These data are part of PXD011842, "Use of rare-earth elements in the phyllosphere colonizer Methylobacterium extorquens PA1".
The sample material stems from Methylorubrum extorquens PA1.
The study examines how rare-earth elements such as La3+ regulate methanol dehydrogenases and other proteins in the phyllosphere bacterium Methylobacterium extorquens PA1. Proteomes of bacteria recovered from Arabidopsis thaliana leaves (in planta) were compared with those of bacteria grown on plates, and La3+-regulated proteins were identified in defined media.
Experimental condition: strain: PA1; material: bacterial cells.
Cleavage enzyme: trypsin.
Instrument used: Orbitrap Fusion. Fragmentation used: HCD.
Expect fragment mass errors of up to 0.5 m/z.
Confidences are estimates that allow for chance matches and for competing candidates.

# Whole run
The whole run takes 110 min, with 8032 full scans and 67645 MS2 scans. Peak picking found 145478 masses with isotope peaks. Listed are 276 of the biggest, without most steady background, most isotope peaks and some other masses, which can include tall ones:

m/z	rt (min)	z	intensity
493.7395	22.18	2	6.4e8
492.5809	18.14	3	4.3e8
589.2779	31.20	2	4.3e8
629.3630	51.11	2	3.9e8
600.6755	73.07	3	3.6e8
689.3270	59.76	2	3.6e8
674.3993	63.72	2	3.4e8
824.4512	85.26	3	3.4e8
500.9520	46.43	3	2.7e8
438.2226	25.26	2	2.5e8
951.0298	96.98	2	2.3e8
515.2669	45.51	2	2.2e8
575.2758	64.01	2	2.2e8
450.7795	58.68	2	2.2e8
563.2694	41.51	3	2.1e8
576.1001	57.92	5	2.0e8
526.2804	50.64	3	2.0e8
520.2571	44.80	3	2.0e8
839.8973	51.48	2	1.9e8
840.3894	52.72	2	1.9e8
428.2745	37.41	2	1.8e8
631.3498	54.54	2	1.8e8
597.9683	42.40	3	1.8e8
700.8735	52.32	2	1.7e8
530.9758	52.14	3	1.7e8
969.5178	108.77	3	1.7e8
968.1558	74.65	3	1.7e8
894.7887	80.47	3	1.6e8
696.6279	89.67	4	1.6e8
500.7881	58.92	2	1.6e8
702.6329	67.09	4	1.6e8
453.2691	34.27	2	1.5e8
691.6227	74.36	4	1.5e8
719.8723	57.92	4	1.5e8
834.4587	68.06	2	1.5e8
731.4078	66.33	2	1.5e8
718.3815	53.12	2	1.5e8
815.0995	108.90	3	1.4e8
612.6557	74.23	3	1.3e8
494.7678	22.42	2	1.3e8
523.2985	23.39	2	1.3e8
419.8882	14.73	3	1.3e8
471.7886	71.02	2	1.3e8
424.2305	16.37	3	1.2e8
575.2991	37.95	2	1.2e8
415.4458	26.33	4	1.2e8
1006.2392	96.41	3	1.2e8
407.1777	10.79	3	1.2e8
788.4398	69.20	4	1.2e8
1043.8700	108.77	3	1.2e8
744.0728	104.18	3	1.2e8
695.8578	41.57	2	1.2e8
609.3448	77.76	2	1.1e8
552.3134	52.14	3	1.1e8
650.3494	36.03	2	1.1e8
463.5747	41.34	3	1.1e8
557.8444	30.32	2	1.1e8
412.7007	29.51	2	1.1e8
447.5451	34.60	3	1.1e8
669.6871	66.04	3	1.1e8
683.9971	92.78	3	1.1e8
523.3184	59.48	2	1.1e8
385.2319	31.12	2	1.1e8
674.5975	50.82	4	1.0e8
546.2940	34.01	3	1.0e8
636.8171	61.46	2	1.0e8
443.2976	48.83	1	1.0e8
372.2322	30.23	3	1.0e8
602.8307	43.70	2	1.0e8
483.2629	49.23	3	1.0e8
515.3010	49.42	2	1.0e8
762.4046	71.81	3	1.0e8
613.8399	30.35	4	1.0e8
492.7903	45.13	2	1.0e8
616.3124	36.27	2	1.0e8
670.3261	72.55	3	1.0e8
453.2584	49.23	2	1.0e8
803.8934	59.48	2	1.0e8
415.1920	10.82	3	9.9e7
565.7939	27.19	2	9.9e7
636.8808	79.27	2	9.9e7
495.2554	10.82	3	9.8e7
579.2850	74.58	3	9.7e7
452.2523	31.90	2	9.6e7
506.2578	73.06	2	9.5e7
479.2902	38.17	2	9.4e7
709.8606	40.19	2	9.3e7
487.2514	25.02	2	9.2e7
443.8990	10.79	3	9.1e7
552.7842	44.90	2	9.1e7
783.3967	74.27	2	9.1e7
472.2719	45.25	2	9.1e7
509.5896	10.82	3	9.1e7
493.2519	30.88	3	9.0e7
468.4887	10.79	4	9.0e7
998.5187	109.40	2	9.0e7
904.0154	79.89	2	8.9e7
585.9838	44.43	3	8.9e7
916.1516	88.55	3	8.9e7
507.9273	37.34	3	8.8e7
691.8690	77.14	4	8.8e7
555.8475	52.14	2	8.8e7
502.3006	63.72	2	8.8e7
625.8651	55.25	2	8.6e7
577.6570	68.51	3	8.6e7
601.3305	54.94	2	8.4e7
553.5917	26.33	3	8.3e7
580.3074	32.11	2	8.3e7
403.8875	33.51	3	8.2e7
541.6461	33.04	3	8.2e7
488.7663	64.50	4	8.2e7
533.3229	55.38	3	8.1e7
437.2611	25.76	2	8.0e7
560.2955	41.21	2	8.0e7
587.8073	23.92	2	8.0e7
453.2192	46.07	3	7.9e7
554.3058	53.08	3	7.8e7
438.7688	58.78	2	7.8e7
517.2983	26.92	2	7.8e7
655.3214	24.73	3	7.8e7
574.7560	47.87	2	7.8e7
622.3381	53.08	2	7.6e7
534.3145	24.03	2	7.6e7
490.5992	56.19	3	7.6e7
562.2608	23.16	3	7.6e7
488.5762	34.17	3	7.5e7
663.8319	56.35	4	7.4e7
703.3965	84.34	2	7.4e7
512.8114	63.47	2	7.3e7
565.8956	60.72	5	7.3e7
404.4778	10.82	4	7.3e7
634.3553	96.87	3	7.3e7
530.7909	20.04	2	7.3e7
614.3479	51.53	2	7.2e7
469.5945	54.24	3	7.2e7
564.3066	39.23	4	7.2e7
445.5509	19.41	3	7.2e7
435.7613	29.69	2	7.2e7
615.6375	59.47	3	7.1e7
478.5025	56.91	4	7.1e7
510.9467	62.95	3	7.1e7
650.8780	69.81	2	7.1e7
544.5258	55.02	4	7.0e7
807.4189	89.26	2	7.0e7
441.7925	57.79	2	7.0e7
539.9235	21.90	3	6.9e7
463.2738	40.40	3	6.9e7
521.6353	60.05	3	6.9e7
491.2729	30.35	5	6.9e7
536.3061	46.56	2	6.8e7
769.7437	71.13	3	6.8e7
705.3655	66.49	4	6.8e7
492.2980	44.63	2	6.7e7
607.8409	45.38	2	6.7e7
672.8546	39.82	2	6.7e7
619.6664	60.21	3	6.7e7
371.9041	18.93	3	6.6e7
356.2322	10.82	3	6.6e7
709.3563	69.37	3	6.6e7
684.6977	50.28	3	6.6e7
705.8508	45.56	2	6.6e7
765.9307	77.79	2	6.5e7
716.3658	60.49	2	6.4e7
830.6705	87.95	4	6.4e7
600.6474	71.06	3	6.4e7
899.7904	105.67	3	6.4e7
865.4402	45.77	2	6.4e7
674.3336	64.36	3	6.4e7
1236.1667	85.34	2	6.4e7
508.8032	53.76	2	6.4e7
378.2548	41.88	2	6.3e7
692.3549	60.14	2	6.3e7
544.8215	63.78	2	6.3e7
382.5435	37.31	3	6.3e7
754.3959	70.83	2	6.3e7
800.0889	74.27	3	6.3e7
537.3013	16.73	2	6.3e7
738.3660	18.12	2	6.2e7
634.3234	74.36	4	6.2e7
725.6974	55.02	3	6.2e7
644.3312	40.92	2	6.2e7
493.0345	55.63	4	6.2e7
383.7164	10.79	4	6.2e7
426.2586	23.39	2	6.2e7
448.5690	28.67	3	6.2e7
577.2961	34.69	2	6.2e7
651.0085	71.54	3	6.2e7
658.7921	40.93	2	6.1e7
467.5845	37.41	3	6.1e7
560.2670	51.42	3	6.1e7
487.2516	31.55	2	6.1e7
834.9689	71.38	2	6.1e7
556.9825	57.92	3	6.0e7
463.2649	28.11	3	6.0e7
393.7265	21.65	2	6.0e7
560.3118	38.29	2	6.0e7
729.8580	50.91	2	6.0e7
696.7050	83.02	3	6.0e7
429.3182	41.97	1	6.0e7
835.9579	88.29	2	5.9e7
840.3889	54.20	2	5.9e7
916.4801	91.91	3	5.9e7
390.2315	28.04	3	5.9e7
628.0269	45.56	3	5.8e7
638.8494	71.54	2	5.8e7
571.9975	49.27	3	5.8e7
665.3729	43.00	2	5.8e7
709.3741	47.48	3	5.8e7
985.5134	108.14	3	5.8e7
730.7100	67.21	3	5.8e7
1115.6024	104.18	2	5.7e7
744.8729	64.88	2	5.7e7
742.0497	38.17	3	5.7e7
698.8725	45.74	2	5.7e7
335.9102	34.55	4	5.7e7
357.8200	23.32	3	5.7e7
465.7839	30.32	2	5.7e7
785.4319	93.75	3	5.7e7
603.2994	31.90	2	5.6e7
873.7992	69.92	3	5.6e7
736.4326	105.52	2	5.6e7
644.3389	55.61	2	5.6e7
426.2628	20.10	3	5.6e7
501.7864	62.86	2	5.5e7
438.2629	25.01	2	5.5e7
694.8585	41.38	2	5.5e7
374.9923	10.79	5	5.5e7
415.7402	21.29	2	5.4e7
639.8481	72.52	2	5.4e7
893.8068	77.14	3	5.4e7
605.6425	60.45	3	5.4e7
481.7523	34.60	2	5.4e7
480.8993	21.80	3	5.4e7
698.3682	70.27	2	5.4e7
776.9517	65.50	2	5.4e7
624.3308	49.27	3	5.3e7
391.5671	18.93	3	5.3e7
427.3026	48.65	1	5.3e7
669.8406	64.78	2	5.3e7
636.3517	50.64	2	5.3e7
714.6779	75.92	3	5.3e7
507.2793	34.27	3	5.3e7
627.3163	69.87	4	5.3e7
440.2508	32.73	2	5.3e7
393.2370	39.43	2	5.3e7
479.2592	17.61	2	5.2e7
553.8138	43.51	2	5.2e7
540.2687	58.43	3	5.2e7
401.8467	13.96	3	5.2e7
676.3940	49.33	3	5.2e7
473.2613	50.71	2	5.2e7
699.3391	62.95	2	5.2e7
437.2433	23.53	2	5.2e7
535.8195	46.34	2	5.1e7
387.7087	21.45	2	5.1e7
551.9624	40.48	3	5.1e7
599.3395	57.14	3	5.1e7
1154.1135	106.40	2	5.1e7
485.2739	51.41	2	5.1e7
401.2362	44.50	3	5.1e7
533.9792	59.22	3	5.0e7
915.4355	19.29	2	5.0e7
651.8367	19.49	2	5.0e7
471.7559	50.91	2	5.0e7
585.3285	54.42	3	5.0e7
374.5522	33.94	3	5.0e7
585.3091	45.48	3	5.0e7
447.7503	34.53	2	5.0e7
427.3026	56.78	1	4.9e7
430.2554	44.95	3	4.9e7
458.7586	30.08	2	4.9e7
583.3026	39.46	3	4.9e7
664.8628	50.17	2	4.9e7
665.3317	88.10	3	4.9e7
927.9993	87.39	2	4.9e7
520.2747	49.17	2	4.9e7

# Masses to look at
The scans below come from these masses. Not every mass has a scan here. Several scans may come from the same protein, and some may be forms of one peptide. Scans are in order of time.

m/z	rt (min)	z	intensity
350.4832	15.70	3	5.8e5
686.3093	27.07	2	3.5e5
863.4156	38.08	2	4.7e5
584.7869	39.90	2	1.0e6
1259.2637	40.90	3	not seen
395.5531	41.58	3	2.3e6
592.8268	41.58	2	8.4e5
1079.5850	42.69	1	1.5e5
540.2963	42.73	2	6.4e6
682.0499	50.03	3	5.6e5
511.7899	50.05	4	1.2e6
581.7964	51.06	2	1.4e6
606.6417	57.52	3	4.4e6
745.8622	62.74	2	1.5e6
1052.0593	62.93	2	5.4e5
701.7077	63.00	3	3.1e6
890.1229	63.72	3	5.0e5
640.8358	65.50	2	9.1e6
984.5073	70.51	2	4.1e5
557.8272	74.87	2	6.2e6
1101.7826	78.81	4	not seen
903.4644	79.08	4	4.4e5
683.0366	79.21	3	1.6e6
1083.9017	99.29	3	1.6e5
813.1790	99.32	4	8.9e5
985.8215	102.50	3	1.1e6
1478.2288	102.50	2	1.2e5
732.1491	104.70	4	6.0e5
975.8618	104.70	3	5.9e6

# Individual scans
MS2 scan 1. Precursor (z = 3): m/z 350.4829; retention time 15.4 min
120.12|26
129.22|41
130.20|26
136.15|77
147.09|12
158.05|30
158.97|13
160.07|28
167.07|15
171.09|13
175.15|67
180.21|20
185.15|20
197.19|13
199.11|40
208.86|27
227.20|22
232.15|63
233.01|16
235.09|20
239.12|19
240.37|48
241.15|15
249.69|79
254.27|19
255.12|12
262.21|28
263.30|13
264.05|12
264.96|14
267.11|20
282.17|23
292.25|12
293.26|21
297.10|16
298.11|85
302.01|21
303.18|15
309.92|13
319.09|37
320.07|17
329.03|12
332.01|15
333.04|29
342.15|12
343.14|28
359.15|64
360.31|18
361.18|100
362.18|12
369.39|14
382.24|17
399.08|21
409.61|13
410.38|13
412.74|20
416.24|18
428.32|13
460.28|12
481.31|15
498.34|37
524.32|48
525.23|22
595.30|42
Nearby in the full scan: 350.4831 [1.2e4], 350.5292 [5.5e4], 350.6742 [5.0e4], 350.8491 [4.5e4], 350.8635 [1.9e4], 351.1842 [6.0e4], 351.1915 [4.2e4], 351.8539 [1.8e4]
What each peak is: -
Suggested sequence: unidentified

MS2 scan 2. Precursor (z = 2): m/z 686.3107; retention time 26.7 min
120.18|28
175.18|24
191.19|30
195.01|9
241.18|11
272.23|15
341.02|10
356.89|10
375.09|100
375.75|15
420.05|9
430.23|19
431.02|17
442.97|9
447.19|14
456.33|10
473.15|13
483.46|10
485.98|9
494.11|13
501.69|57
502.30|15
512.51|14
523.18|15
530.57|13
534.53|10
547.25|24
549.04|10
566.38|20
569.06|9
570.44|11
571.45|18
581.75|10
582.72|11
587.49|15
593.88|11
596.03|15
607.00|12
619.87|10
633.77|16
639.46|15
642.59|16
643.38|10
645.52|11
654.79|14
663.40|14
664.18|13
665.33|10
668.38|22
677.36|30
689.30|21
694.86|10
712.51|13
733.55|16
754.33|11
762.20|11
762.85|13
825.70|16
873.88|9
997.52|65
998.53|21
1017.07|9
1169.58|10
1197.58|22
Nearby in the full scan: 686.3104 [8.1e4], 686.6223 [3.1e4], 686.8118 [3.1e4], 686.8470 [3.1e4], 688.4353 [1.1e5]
What each peak is: y1 at 175.18 | b2 at 241.18 | y3 at 375.09 | b4 at 483.46 | y9^2+ at 501.69 | y5 at 547.25 | y10^2+ at 566.38 | b5 at 639.46 | precursor-H2O^2+ at 677.36 | y7 at 733.55 | b9 at 997.52 | b9 M+1 at 998.53 | b11 at 1197.58
Suggested sequence: [-17.0265]-QEELRGEGDAER
Certainty: confident, 99%
Protein: Protein HflC (BK022_00530, A0A1S1P5Q4, Methylorubrum extorquens)

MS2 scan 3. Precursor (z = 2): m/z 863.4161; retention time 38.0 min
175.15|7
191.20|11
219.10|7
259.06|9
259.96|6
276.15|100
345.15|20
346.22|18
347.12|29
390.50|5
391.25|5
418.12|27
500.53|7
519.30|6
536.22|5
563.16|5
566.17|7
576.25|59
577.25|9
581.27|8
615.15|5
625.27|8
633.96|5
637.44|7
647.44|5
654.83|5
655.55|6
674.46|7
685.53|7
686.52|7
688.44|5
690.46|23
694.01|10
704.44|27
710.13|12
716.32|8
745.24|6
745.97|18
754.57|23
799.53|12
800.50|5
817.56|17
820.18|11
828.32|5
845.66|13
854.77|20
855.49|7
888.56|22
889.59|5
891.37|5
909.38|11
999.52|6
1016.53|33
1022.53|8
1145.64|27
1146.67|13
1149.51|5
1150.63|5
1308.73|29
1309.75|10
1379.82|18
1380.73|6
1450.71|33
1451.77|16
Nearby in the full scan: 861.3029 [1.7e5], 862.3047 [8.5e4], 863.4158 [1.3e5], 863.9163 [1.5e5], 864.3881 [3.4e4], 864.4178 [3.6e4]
What each peak is: y1 at 175.15 | a2 at 191.20 | b2 at 219.10 | y2 at 276.15 | b3 at 347.12 | y3 at 391.25 | b4 at 418.12 | y4 at 519.30 | b5-H2O at 563.16 | y5 at 576.25 | y5 M+1 at 577.25 | b5 at 581.27 | y11^2+ at 654.83 | y12^2+ at 690.46 | y6 at 704.44 | y13^2+ at 754.57 | y7-H2O at 799.53 | y7 at 817.56 | y14^2+ at 820.18 | precursor-H2O^2+ at 854.77 | y8 at 888.56 | y8 M+1 at 889.59 | b8-H2O at 891.37 | b8 at 909.38 | y9-NH3 at 999.52 | y9 at 1016.53 | b9 at 1022.53 | y10 at 1145.64 | y10 M+1 at 1146.67 | y11 at 1308.73 | y11 M+1 at 1309.75 | y12 at 1379.82 | y12 M+1 at 1380.73 | b13 at 1450.71 | b13 M+1 at 1451.77
Suggested sequence: SMQAYEQALKGQDTR
Certainty: confident, 99%
Protein: Protein HflC (BK022_00530, A0A1S1P5Q4, Methylorubrum extorquens)

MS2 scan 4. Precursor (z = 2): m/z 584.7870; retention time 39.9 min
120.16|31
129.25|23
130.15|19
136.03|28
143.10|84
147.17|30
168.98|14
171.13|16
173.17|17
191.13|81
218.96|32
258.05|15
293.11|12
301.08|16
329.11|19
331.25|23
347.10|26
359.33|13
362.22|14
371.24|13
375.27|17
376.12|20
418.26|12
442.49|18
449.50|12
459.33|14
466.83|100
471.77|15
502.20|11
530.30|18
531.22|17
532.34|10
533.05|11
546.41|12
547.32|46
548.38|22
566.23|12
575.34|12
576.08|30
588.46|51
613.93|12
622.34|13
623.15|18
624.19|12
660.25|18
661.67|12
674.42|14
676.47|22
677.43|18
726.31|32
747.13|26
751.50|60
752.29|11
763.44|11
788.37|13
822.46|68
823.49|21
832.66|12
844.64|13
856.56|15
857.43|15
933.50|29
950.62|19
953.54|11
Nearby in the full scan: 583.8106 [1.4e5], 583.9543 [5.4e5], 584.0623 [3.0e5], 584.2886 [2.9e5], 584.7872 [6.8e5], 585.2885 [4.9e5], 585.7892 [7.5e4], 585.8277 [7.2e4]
Relative to scan 3, this peptide measures about 557.26 Da lighter. Shared peaks include that scan's b2, b3 and b4. Moved by the same mass: scan 3's y6 to 147.17 (y1 here), y8 to 331.25 (y3 here), y9 to 459.33 (y4 here), y10 to 588.46 (y5 here), y11 to 751.50 (y6 here).
What each peak is: imm. Y at 136.03 | y1 at 147.17 | a2 at 191.13 | b2 at 218.96 | b3-H2O at 329.11 | y3 at 331.25 | b3 at 347.10 | b4 at 418.26 | y4 at 459.33 | precursor-H2O^2+ at 576.08 | y5 at 588.46 | y6 at 751.50 | y7 at 822.46 | y7 M+1 at 823.49 | y8-NH3 at 933.50 | y8 at 950.62
Suggested sequence: SMQAYEQALK
Certainty: confident, 99%
Protein: Protein HflC (BK022_00530, A0A1S1P5Q4, Methylorubrum extorquens)

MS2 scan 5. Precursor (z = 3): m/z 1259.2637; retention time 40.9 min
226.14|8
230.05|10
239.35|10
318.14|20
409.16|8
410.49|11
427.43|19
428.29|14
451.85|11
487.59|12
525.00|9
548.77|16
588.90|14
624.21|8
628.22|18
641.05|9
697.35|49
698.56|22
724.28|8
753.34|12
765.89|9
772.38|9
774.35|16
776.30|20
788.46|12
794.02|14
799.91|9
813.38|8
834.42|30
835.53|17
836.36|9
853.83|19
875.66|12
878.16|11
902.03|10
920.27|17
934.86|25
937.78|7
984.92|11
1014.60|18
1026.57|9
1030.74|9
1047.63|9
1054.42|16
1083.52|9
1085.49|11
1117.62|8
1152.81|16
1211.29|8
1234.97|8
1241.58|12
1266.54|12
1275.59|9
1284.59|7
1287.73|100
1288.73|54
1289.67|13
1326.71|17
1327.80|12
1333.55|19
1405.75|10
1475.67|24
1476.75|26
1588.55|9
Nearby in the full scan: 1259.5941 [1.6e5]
What each peak is: -
Suggested sequence: no confident match

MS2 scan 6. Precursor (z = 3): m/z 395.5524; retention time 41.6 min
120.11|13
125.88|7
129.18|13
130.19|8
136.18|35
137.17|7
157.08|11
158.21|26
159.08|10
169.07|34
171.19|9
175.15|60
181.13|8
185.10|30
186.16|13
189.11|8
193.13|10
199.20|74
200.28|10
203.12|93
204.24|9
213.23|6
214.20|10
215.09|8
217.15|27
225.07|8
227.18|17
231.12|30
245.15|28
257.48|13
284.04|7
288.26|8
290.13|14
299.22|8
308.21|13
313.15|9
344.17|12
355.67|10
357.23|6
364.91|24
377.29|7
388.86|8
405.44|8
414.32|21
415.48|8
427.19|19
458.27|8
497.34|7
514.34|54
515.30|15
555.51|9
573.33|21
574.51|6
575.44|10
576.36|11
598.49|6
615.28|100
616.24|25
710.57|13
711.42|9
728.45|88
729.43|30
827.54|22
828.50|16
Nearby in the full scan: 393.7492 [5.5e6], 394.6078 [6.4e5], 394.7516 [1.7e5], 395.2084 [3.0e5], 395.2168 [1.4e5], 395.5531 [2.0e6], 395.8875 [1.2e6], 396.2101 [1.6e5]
What each peak is: y1-H2O at 157.08 | y1 at 175.15 | a2 at 199.20 | y3^2+ at 214.20 | b2 at 227.18 | y2 at 290.13 | y5^2+ at 308.21 | y6^2+ at 364.91 | y7-H2O^2+ at 405.44 | y7^2+ at 414.32 | y3 at 427.19 | y4 at 514.34 | y4 M+1 at 515.30 | y5 at 615.28 | y5 M+1 at 616.24 | y6 at 728.45 | y6 M+1 at 729.43 | y7 at 827.54
Suggested sequence: ILMVLTSHDR
Certainty: confident, 99%
Protein: ThiJ/PfpI domain protein (Mchl_4837, B7KSD5, Methylorubrum extorquens)

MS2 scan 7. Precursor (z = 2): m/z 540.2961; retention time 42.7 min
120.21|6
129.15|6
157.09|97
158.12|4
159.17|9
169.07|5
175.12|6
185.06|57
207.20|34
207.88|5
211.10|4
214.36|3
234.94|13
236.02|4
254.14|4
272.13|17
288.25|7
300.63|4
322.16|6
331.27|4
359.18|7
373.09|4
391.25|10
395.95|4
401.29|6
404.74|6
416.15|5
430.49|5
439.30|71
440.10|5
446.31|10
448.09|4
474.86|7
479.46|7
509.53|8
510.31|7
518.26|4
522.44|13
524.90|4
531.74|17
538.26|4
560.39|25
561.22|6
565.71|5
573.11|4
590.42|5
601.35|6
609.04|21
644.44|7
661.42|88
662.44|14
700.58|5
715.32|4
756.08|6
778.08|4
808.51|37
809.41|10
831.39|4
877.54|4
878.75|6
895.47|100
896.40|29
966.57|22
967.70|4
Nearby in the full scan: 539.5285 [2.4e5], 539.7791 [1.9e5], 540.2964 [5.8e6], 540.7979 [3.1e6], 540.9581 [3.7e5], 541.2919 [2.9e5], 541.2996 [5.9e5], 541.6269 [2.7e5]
What each peak is: imm. F at 120.21 | a2 at 157.09 | y1 at 175.12 | b2 at 185.06 | b3-H2O at 254.14 | b3 at 272.13 | y2 at 288.25 | y6^2+ at 331.27 | y3 at 359.18 | a4 at 391.25 | b4-H2O at 401.29 | y7^2+ at 404.74 | y8-H2O^2+ at 439.30 | y4 at 446.31 | y5 at 560.39 | y5 M+1 at 561.22 | y6-NH3 at 644.44 | y6 at 661.42 | y6 M+1 at 662.44 | y7 at 808.51 | y7 M+1 at 809.41 | y8 at 895.47 | y8 M+1 at 896.40 | y9 at 966.57 | y9 M+1 at 967.70
Suggested sequence: LASFTNSALR
Certainty: confident, 99%
Protein: Protein HflC (BK022_00530, A0A1S1P5Q4, Methylorubrum extorquens)

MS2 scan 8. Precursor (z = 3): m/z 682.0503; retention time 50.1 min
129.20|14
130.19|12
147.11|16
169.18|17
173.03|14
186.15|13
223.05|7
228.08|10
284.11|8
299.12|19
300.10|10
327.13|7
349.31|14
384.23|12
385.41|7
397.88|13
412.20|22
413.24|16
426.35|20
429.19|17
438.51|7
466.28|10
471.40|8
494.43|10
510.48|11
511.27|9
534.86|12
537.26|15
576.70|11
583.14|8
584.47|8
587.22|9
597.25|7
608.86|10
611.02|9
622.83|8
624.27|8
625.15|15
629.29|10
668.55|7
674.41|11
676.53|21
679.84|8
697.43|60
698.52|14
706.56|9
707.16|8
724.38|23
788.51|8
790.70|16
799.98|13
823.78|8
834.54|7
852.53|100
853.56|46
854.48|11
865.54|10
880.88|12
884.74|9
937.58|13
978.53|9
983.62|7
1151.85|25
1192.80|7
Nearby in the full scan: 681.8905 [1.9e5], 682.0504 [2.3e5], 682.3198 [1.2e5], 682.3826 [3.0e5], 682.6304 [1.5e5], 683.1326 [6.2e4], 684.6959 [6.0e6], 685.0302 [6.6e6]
What each peak is: y1 at 147.11 | b3^2+ at 186.15 | b6^2+ at 349.31 | b7^2+ at 397.88 | y10^2+ at 576.70 | b16^3+ at 584.47 | y12^2+ at 674.41 | b6 at 697.43 | b6 M+1 at 698.52 | y6 at 724.38 | y7-H2O at 834.54 | y7 at 852.53 | y7 M+1 at 853.56 | a8 at 865.54 | b11 at 1192.80
Suggested sequence: VRDVLNPVGQNKPGLYFK
Certainty: probable, 90%
Protein: Protein HflC (BK022_00530, A0A1S1P5Q4, Methylorubrum extorquens)

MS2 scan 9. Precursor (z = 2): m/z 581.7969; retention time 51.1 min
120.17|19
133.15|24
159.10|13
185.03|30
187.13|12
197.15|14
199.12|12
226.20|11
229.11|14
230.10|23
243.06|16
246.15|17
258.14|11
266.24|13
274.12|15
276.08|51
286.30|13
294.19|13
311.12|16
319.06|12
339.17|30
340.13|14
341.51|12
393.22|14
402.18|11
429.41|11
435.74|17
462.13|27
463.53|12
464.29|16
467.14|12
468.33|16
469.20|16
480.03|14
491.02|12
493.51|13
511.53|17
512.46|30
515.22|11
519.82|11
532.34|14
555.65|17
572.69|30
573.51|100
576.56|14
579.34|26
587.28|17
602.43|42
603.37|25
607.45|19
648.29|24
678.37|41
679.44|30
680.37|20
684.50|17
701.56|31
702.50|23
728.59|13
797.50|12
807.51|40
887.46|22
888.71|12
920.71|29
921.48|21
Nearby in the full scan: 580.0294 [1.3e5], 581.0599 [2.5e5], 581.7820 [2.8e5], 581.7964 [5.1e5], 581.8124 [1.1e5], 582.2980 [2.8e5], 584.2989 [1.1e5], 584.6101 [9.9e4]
What each peak is: imm. F at 120.17 | b2-NH3 at 226.20 | b2 at 243.06 | y2 at 246.15 | b3-NH3 at 339.17 | y3 at 393.22 | y4 at 464.29 | b4-H2O at 467.14 | b4-NH3 at 468.33 | precursor-H2O^2+ at 572.69 | y5 at 579.34 | y6 at 678.37 | y7 at 807.51 | y8 at 920.71
Suggested sequence: QNLEVDAFAR
Certainty: confident, 99%
Protein: Protein HflC (BK022_00530, A0A1S1P5Q4, Methylorubrum extorquens)

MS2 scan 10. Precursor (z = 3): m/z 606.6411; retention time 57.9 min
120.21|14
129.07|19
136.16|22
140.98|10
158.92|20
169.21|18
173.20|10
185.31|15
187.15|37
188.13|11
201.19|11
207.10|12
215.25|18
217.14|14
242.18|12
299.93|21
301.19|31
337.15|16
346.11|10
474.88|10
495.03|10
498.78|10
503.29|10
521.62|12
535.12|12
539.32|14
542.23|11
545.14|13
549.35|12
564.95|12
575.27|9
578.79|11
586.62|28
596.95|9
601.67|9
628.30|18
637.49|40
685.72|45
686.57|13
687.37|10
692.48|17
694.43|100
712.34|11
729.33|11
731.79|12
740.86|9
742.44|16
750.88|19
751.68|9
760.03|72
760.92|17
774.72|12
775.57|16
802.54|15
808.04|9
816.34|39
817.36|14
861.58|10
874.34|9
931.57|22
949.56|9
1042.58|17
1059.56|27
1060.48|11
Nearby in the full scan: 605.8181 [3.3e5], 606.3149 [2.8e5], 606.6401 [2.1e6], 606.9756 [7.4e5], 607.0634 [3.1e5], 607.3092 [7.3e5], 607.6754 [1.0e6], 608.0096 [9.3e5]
What each peak is: b2 at 187.15 | y2-NH3 at 201.19 | b6-H2O at 628.30 | y11^2+ at 637.49 | y12^2+ at 694.43 | b7-NH3 at 742.44 | y13^2+ at 760.03 | y7 at 802.54 | y14^2+ at 816.34 | y15^2+ at 874.34 | y8 at 931.57 | y9-NH3 at 1042.58 | y9 at 1059.56 | y9 M+1 at 1060.48
Suggested sequence: ADLMNTIQEDVNKQAK
Certainty: confident, 99%
Protein: Protein HflC (BK022_00530, A0A1S1P5Q4, Methylorubrum extorquens)

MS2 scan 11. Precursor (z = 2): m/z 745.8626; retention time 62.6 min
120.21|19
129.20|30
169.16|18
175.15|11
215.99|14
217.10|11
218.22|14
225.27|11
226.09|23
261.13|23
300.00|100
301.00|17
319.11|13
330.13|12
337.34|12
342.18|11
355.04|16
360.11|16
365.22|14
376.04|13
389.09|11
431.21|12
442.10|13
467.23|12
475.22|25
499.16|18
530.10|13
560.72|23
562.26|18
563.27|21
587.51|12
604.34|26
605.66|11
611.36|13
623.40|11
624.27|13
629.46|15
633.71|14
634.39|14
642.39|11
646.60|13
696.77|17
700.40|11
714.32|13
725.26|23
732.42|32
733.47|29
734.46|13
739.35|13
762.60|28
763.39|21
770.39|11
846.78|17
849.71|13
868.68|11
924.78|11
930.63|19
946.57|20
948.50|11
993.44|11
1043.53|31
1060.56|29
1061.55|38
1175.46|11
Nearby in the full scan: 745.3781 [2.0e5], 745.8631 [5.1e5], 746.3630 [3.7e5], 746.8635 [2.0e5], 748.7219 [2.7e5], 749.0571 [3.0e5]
Compared with scan 10, this peptide measures about 327.19 Da lighter. Shifted by that mass: scan 10's y7 to 475.22 (y4 here), y8 to 604.34 (y5 here), y9 to 732.42 (y6 here).
What each peak is: y1-H2O at 129.20 | b2-H2O at 169.16 | y2 at 261.13 | b3 at 300.00 | y3-H2O at 342.18 | y3 at 360.11 | b4 at 431.21 | y4 at 475.22 | y5 at 604.34 | y6 at 732.42 | y8 at 946.57 | y9-NH3 at 1043.53 | y9 at 1060.56
Suggested sequence: ADLMNTIQEDVNK
Certainty: confident, 99%
Protein: Protein HflC (BK022_00530, A0A1S1P5Q4, Methylorubrum extorquens)

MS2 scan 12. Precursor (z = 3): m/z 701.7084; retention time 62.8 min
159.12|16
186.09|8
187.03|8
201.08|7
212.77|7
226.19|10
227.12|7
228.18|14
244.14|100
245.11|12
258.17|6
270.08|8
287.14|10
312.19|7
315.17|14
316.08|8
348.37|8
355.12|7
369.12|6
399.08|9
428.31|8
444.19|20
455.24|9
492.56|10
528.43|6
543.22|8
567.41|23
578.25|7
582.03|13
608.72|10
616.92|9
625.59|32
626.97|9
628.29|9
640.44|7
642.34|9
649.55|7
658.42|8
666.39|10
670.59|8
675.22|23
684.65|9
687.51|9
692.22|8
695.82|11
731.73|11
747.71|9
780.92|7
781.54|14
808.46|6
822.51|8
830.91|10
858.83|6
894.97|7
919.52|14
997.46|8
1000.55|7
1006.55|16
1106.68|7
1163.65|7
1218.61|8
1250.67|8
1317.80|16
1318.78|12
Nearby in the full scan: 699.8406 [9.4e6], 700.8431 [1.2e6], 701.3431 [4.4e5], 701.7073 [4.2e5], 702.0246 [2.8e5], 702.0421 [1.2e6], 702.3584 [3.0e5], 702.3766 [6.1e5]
What each peak is: a2 at 159.12 | b2 at 187.03 | y2-H2O or b3-H2O at 226.19 | y2 or b3 at 244.14 | a4 at 287.14 | b4 at 315.17 | b5 at 444.19 | y4-NH3 at 455.24 | b6 at 543.22 | y11^2+ at 582.03 | y12^2+ at 625.59 | b7 at 642.34 | y6 at 666.39 | y13^2+ at 675.22 | precursor-H2O^3+ at 695.82 | y14^2+ at 731.73 | y15^2+ at 780.92 | y7 at 822.51 | y16^2+ at 830.91 | y17^2+ at 894.97 | y9-NH3 at 919.52
Suggested sequence: DAGAEVVLVSPEGGRPPLDPK
Certainty: confident, 99%
Protein: ThiJ/PfpI domain protein (Mchl_4837, B7KSD5, Methylorubrum extorquens)

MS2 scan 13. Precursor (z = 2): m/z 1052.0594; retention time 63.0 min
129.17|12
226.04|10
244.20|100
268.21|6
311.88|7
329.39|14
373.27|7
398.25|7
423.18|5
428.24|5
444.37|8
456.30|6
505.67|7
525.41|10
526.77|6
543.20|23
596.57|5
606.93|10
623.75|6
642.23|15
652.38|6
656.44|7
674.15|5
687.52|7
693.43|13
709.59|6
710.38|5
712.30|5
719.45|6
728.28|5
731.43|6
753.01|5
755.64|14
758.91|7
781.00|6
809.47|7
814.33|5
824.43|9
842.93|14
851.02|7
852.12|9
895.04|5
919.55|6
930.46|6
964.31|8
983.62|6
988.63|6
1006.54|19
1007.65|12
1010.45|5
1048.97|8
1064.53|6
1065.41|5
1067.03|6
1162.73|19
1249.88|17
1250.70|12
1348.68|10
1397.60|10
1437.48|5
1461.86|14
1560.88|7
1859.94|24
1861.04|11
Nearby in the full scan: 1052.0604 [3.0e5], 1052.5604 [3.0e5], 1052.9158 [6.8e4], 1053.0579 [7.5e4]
Same neutral mass as scan 12, in a different charge state and at about the same time. Shared peaks include that scan's b5, b6, b7, y14^2+, y15^2+ and y17^2+.
What each peak is: y1-H2O at 129.17 | b3-H2O at 226.04 | y2 or b3 at 244.20 | b5 at 444.37 | b6-H2O at 525.41 | b6 at 543.20 | b7 at 642.23 | b15^2+ at 719.45 | y14^2+ at 731.43 | b8 at 755.64 | y15^2+ at 781.00 | y17^2+ at 895.04 | y9-NH3 at 919.55 | y11 at 1162.73 | y12 at 1249.88 | y12 M+1 at 1250.70 | y13 at 1348.68 | y14 at 1461.86 | y15 at 1560.88 | b19 or y18 at 1859.94
Suggested sequence: DAGAEVVLVSPEGGRPPLDPK
Certainty: confident, 98%
Protein: ThiJ/PfpI domain protein (Mchl_4837, B7KSD5, Methylorubrum extorquens)

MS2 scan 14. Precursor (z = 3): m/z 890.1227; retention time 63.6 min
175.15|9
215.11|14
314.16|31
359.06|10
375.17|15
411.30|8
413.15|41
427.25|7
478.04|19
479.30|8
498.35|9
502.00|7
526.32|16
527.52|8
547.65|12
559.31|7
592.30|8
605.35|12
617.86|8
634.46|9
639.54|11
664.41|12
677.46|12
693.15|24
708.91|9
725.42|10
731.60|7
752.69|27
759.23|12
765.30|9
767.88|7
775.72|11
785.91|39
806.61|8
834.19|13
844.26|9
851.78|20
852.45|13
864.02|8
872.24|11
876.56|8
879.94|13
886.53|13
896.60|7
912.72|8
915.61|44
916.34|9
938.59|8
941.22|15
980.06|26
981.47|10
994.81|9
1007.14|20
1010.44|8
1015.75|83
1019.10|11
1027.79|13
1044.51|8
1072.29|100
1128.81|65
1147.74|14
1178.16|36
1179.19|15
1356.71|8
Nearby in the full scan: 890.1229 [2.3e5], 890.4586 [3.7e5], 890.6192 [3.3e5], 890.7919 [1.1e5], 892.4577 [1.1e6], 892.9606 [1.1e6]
Compared with scan 2, this peptide measures about 1296.74 Da heavier. Recurring here: that scan's y1, y3 and y9^2+.
What each peak is: y1 at 175.15 | b2 at 215.11 | b3 at 314.16 | y3 at 375.17 | b4 at 413.15 | a5 at 498.35 | y9^2+ at 502.00 | b5 at 526.32 | b6 at 639.54 | y18^3+ at 677.46 | y13^2+ at 759.23 | y21^3+ at 785.91 | b15^2+ at 834.19 | y23^3+ at 851.78 | y15^2+ at 879.94 | y16^2+ at 915.61 | y17^2+ at 980.06 | y18^2+ at 1015.75 | y19^2+ at 1072.29 | y20^2+ at 1128.81 | b21^2+ at 1147.74 | y21^2+ at 1178.16
Suggested sequence: DVVVILAEANQKQEELRGEGDAER
Certainty: confident, 99%
Protein: Protein HflC (BK022_00530, A0A1S1P5Q4, Methylorubrum extorquens)

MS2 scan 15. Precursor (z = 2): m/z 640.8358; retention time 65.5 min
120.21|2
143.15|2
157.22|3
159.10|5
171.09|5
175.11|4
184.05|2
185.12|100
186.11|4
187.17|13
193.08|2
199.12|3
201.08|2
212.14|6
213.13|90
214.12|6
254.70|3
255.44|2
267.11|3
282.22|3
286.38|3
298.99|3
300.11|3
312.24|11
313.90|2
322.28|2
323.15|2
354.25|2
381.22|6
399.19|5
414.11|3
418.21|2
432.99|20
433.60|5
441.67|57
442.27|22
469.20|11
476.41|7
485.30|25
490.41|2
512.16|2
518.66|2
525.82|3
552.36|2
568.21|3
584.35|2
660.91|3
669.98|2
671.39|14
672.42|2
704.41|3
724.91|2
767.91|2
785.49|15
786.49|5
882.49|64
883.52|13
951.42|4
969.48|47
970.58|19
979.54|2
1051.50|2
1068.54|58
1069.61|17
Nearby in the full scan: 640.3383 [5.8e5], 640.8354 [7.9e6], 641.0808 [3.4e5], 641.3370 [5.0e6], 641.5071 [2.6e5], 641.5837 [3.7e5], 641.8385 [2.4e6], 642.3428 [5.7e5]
What each peak is: imm. F at 120.21 | y1-H2O at 157.22 | y1 at 175.11 | a2 at 185.12 | b2 at 213.13 | b3 at 312.24 | y2 at 322.28 | b4-H2O at 381.22 | b4 at 399.19 | y7-H2O^2+ at 432.99 | y7^2+ at 441.67 | y3 at 469.20 | y8^2+ at 485.30 | y4 at 584.35 | y5 at 671.39 | y5 M+1 at 672.42 | y6 at 785.49 | y6 M+1 at 786.49 | y7 at 882.49 | y7 M+1 at 883.52 | y8-H2O at 951.42 | y8 at 969.48 | y8 M+1 at 970.58 | y9 at 1068.54 | y9 M+1 at 1069.61
Suggested sequence: LVVSPNSDFFR
Certainty: confident, 99%
Protein: Protein HflC (BK022_00530, A0A1S1P5Q4, Methylorubrum extorquens)

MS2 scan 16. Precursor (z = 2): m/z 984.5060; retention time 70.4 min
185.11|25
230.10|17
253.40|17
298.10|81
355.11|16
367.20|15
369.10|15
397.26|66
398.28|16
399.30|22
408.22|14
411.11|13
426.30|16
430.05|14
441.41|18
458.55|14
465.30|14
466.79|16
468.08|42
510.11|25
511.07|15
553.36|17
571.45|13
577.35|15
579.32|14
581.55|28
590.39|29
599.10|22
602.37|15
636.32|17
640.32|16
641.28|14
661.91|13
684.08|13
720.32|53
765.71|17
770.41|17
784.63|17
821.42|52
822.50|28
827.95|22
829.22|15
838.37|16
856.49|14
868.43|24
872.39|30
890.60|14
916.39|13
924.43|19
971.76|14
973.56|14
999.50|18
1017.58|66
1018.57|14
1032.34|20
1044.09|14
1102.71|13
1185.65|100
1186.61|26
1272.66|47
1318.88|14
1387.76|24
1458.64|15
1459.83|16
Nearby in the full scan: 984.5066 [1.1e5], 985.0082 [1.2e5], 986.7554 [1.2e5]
What each peak is: b2 at 185.11 | b3 at 298.10 | b4 at 397.26 | b4 M+1 at 398.28 | a6 at 553.36 | b6 at 581.55 | y6 at 720.32 | b8-H2O at 765.71 | y7 at 821.42 | y7 M+1 at 822.50 | y9-H2O at 999.50 | y9 at 1017.58 | y9 M+1 at 1018.57 | y11 at 1185.65 | y11 M+1 at 1186.61 | y12 at 1272.66 | y13 at 1387.76 | y14 at 1458.64 | y14 M+1 at 1459.83
Suggested sequence: AILVLADSPAPVTPC[+57.0215]GAC[+57.0215]R
Certainty: confident, 99%
Protein: Cytidine deaminase (BK022_27290, A0A1S1NR98, Methylorubrum extorquens)

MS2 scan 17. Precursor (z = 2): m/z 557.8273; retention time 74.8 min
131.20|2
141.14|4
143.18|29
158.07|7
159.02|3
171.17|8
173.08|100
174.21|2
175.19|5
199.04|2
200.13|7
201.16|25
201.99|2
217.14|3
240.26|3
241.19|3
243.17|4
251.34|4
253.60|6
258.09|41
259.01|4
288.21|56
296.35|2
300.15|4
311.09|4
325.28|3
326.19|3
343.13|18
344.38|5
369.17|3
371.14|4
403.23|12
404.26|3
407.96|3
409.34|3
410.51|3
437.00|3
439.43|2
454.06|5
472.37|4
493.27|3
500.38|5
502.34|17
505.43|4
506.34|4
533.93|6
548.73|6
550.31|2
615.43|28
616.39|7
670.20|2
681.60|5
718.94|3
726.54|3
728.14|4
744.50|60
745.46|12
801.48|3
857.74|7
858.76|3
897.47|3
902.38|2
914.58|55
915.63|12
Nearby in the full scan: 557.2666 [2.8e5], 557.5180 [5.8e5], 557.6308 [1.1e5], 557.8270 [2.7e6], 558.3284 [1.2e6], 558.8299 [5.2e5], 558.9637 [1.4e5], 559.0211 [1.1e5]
What each peak is: a2 at 173.08 | y1 at 175.19 | b2 at 201.16 | b3-H2O at 240.26 | b3 at 258.09 | y2 at 288.21 | a4 at 343.13 | y3 at 403.23 | y3 M+1 at 404.26 | a5 at 472.37 | b5 at 500.38 | y4 at 502.34 | y5 at 615.43 | y5 M+1 at 616.39 | y6-H2O at 726.54 | y6 at 744.50 | y6 M+1 at 745.46 | y8 at 914.58 | y8 M+1 at 915.63
Suggested sequence: SLGIEIVDLR
Certainty: confident, 99%
Protein: Protein HflC (BK022_00530, A0A1S1P5Q4, Methylorubrum extorquens)

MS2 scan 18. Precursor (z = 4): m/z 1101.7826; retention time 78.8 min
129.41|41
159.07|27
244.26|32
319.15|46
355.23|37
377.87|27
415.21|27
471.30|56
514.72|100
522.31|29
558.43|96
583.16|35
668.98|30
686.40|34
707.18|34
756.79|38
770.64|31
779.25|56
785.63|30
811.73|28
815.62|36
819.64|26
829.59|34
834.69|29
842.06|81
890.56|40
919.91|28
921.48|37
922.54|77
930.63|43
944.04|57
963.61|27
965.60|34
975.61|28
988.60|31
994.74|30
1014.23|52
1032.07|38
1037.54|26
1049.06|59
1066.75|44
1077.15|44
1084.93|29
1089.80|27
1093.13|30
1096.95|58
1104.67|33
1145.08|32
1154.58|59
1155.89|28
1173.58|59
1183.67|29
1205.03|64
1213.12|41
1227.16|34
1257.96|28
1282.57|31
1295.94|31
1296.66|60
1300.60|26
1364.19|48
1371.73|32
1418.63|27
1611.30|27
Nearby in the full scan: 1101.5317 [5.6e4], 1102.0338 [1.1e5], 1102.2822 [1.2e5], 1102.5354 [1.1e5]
What each peak is: -
Suggested sequence: unknown

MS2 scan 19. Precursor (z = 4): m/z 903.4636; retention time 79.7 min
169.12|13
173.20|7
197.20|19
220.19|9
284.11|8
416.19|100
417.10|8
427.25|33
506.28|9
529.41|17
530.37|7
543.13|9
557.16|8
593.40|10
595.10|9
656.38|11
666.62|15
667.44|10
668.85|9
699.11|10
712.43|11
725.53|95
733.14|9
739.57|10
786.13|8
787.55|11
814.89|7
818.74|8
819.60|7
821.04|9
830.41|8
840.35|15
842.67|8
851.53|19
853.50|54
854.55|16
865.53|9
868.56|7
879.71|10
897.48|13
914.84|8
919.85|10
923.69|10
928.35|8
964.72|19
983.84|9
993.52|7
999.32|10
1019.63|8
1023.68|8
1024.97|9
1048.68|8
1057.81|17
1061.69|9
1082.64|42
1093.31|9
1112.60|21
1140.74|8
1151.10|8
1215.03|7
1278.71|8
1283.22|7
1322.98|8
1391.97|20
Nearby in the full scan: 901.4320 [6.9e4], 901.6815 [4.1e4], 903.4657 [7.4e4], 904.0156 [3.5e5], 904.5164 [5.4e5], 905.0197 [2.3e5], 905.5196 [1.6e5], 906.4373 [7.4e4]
What each peak is: y7^2+ at 427.25 | a5 at 529.41 | b7 at 787.55 | y7 at 853.50 | y7 M+1 at 854.55 | b18^2+ at 964.72 | b9 or b19-H2O^2+ at 999.32 | y9 at 1023.68 | b20-H2O^2+ at 1048.68 | b20^2+ at 1057.81 | b21^2+ at 1093.31 | b10 at 1112.60 | b23^2+ at 1215.03 | b26^2+ at 1322.98
Suggested sequence: RAEISDDPDLKPGTYAVVSVADEGTGIPPEILER via the M+1 peak
Certainty: probable, 90%
Protein: histidine kinase (BK022_24660, A0A1S1P081, Methylorubrum extorquens)

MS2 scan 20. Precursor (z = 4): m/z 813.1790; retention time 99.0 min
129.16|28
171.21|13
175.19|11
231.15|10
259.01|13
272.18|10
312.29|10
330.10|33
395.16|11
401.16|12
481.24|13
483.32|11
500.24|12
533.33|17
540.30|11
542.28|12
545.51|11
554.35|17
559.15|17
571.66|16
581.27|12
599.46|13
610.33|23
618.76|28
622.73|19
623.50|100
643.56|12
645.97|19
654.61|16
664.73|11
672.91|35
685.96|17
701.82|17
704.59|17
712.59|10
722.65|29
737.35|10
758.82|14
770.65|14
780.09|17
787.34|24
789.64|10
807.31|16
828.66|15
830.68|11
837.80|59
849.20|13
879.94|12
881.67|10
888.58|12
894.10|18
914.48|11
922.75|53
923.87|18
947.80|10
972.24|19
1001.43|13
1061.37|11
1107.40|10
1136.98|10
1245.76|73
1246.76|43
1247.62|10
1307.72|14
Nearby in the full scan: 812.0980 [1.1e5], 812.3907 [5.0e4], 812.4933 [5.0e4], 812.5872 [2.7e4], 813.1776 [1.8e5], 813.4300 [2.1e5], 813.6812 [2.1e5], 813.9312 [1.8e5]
What each peak is: y1 at 175.19 | b3-NH3 at 312.29 | b5 at 533.33 | b10^2+ at 554.35 | b11^2+ at 618.76 | y10^2+ at 623.50 | b12^2+ at 654.61 | y11^2+ at 672.91 | y12^2+ at 722.65 | b15-H2O^2+ at 780.09 | y14^2+ at 837.80 | y7 at 888.58 | y15^2+ at 894.10 | y16^2+ at 922.75 | y17^2+ at 972.24 | y8 at 1001.43 | b10 at 1107.40 | y20^2+ at 1136.98 | y10 at 1245.76 | y10 M+1 at 1246.76 | b12 at 1307.72
Suggested sequence: KVTGFTNTEEEAVGLTEVVPFLVEDELKR
Certainty: confident, 99%
Protein: a variant or close relative of ThiJ/PfpI domain protein (Mchl_4837, B7KSD5, Methylorubrum extorquens)

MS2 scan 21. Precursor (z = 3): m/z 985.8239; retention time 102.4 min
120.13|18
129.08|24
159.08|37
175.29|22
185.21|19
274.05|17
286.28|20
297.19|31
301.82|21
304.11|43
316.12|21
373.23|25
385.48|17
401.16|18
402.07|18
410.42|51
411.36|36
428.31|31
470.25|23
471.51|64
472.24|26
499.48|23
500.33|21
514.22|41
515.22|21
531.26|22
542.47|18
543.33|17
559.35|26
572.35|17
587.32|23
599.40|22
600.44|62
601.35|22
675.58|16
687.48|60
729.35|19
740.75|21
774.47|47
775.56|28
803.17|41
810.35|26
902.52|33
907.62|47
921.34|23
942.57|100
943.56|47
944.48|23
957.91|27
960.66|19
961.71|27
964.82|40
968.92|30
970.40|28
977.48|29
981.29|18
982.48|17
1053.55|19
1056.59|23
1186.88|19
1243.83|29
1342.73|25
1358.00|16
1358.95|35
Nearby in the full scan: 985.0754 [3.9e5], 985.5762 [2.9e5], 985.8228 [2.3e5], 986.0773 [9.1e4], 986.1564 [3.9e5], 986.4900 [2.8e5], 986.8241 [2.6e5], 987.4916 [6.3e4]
What each peak is: imm. F at 120.13 | b2 at 129.08 | imm. W at 159.08 | y1 at 175.29 | y2-H2O at 286.28 | y2 at 304.11 | y4-H2O at 428.31 | b5 at 559.35 | y6 at 600.44 | y6 M+1 at 601.35 | y7 at 687.48 | y8 at 774.47 | y8 M+1 at 775.56 | b8 at 902.52 | y10 at 942.57 | y10 M+1 at 943.56 | y11 at 1056.59 | y14 at 1342.73
Suggested sequence: GADWEPFVVTDGLLITGQNPASSGPAAER
Certainty: probable, 90%
Protein: ThiJ/PfpI domain protein (Mchl_4837, B7KSD5, Methylorubrum extorquens)

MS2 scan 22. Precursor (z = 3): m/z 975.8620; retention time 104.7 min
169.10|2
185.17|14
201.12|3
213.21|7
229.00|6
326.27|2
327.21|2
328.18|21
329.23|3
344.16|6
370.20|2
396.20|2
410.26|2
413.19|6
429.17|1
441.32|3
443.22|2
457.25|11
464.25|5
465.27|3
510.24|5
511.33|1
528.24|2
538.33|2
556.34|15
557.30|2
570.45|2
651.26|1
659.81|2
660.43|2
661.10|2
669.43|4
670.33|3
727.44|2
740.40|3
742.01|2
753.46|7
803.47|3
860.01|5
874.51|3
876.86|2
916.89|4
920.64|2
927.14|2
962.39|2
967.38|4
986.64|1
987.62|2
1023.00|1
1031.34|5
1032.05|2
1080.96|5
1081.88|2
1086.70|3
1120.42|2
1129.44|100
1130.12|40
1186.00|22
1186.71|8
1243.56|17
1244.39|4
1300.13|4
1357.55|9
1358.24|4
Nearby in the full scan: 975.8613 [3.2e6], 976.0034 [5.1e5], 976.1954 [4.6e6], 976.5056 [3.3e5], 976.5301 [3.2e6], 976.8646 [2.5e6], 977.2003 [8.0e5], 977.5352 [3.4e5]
What each peak is: a2 at 185.17 | b2 at 213.21 | b3 at 328.18 | b4 at 441.32 | y4 at 464.25 | b5 at 556.34 | b5 M+1 at 557.30 | b6 at 669.43 | y14^2+ at 803.47 | y15^2+ at 860.01 | y8 at 920.64 | y18^2+ at 1031.34 | y20^2+ at 1129.44 | y21^2+ at 1186.00 | y22^2+ at 1243.56 | y24^2+ at 1357.55
Suggested sequence: VLDLDLPVQTLLTADRQNLEVDAFAR
Certainty: confident, 99%
Protein: Protein HflC (BK022_00530, A0A1S1P5Q4, Methylorubrum extorquens)

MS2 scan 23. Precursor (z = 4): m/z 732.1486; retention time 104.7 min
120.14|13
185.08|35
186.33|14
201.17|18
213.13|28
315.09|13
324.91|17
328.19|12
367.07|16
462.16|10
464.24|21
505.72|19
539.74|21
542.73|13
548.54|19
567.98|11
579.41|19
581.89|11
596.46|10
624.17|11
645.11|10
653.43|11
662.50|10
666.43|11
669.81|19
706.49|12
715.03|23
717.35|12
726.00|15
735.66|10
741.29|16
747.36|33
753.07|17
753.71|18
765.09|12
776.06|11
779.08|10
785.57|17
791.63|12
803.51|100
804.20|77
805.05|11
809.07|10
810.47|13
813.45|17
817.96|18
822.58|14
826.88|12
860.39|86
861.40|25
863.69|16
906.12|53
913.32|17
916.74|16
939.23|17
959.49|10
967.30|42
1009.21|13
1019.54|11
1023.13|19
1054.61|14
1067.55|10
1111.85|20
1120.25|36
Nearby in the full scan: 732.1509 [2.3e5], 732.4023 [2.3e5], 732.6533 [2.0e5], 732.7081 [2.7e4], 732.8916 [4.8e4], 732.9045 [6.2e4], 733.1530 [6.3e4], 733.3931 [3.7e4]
The same neutral mass as scan 22, in a different charge state and at about the same time. Shared peaks include that scan's b2, b3, y4, y14^2+ and y15^2+.
What each peak is: imm. F at 120.14 | a2 at 185.08 | b2 at 213.13 | b3 at 328.19 | y4 at 464.24 | y5 at 579.41 | y10^2+ at 581.89 | b14^2+ at 747.36 | y13^2+ at 753.07 | y14^2+ at 803.51 | y15^2+ at 860.39 | y16^2+ at 916.74 | y17^2+ at 967.30 | y20-H2O^2+ at 1120.25
Suggested sequence: VLDLDLPVQTLLTADRQNLEVDAFAR
Certainty: probable, 90%
Protein: Protein HflC (BK022_00530, A0A1S1P5Q4, Methylorubrum extorquens)

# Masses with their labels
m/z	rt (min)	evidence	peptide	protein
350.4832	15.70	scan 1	unassigned	-
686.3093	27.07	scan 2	[-17.0265]-QEELRGEGDAER	Protein HflC (A0A1S1P5Q4)
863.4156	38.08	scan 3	SMQAYEQALKGQDTR	Protein HflC (A0A1S1P5Q4)
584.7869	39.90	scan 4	SMQAYEQALK	Protein HflC (A0A1S1P5Q4)
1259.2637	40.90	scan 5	unassigned	-
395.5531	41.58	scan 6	ILMVLTSHDR	ThiJ/PfpI domain protein (B7KSD5)
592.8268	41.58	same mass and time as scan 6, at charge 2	ILMVLTSHDR	ThiJ/PfpI domain protein (B7KSD5)
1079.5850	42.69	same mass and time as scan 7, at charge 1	LASFTNSALR	Protein HflC (A0A1S1P5Q4)
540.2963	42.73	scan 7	LASFTNSALR	Protein HflC (A0A1S1P5Q4)
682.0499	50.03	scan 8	VRDVLNPVGQNKPGLYFK	Protein HflC (A0A1S1P5Q4)
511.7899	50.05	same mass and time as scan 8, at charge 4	VRDVLNPVGQNKPGLYFK	Protein HflC (A0A1S1P5Q4)
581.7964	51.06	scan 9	QNLEVDAFAR	Protein HflC (A0A1S1P5Q4)
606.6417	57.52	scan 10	ADLMNTIQEDVNKQAK	Protein HflC (A0A1S1P5Q4)
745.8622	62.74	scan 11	ADLMNTIQEDVNK	Protein HflC (A0A1S1P5Q4)
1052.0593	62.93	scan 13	DAGAEVVLVSPEGGRPPLDPK	ThiJ/PfpI domain protein (B7KSD5)
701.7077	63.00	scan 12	DAGAEVVLVSPEGGRPPLDPK	ThiJ/PfpI domain protein (B7KSD5)
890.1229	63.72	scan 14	DVVVILAEANQKQEELRGEGDAER	Protein HflC (A0A1S1P5Q4)
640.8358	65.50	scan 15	LVVSPNSDFFR	Protein HflC (A0A1S1P5Q4)
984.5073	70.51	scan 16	AILVLADSPAPVTPC[+57.0215]GAC[+57.0215]R	Cytidine deaminase (A0A1S1NR98)
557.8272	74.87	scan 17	SLGIEIVDLR	Protein HflC (A0A1S1P5Q4)
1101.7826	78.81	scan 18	unassigned	-
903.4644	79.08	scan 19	RAEISDDPDLKPGTYAVVSVADEGTGIPPEILER via the M+1 peak	histidine kinase (A0A1S1P081)
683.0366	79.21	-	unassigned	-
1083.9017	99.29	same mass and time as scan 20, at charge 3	KVTGFTNTEEEAVGLTEVVPFLVEDELKR	a variant or close relative of ThiJ/PfpI domain protein (B7KSD5)
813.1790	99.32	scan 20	KVTGFTNTEEEAVGLTEVVPFLVEDELKR	a variant or close relative of ThiJ/PfpI domain protein (B7KSD5)
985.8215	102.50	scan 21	GADWEPFVVTDGLLITGQNPASSGPAAER	ThiJ/PfpI domain protein (B7KSD5)
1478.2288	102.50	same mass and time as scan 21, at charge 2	GADWEPFVVTDGLLITGQNPASSGPAAER	ThiJ/PfpI domain protein (B7KSD5)
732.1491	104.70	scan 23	VLDLDLPVQTLLTADRQNLEVDAFAR	Protein HflC (A0A1S1P5Q4)
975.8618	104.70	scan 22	VLDLDLPVQTLLTADRQNLEVDAFAR	Protein HflC (A0A1S1P5Q4)

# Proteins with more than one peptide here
- Scans 2, 3, 4, 7, 8, 9, 10, 11, 14, 15, 17, 22 and 23: 12 peptides of Protein HflC (BK022_00530, A0A1S1P5Q4, Methylorubrum extorquens). These scans cover residues 42-59, 73-98, 121-130, 147-172, 219-242 and 262-287 of its 316 residues.
- Scans 6, 12, 13, 20 and 21: 4 peptides of ThiJ/PfpI domain protein (Mchl_4837, B7KSD5, Methylorubrum extorquens) or of its close relatives.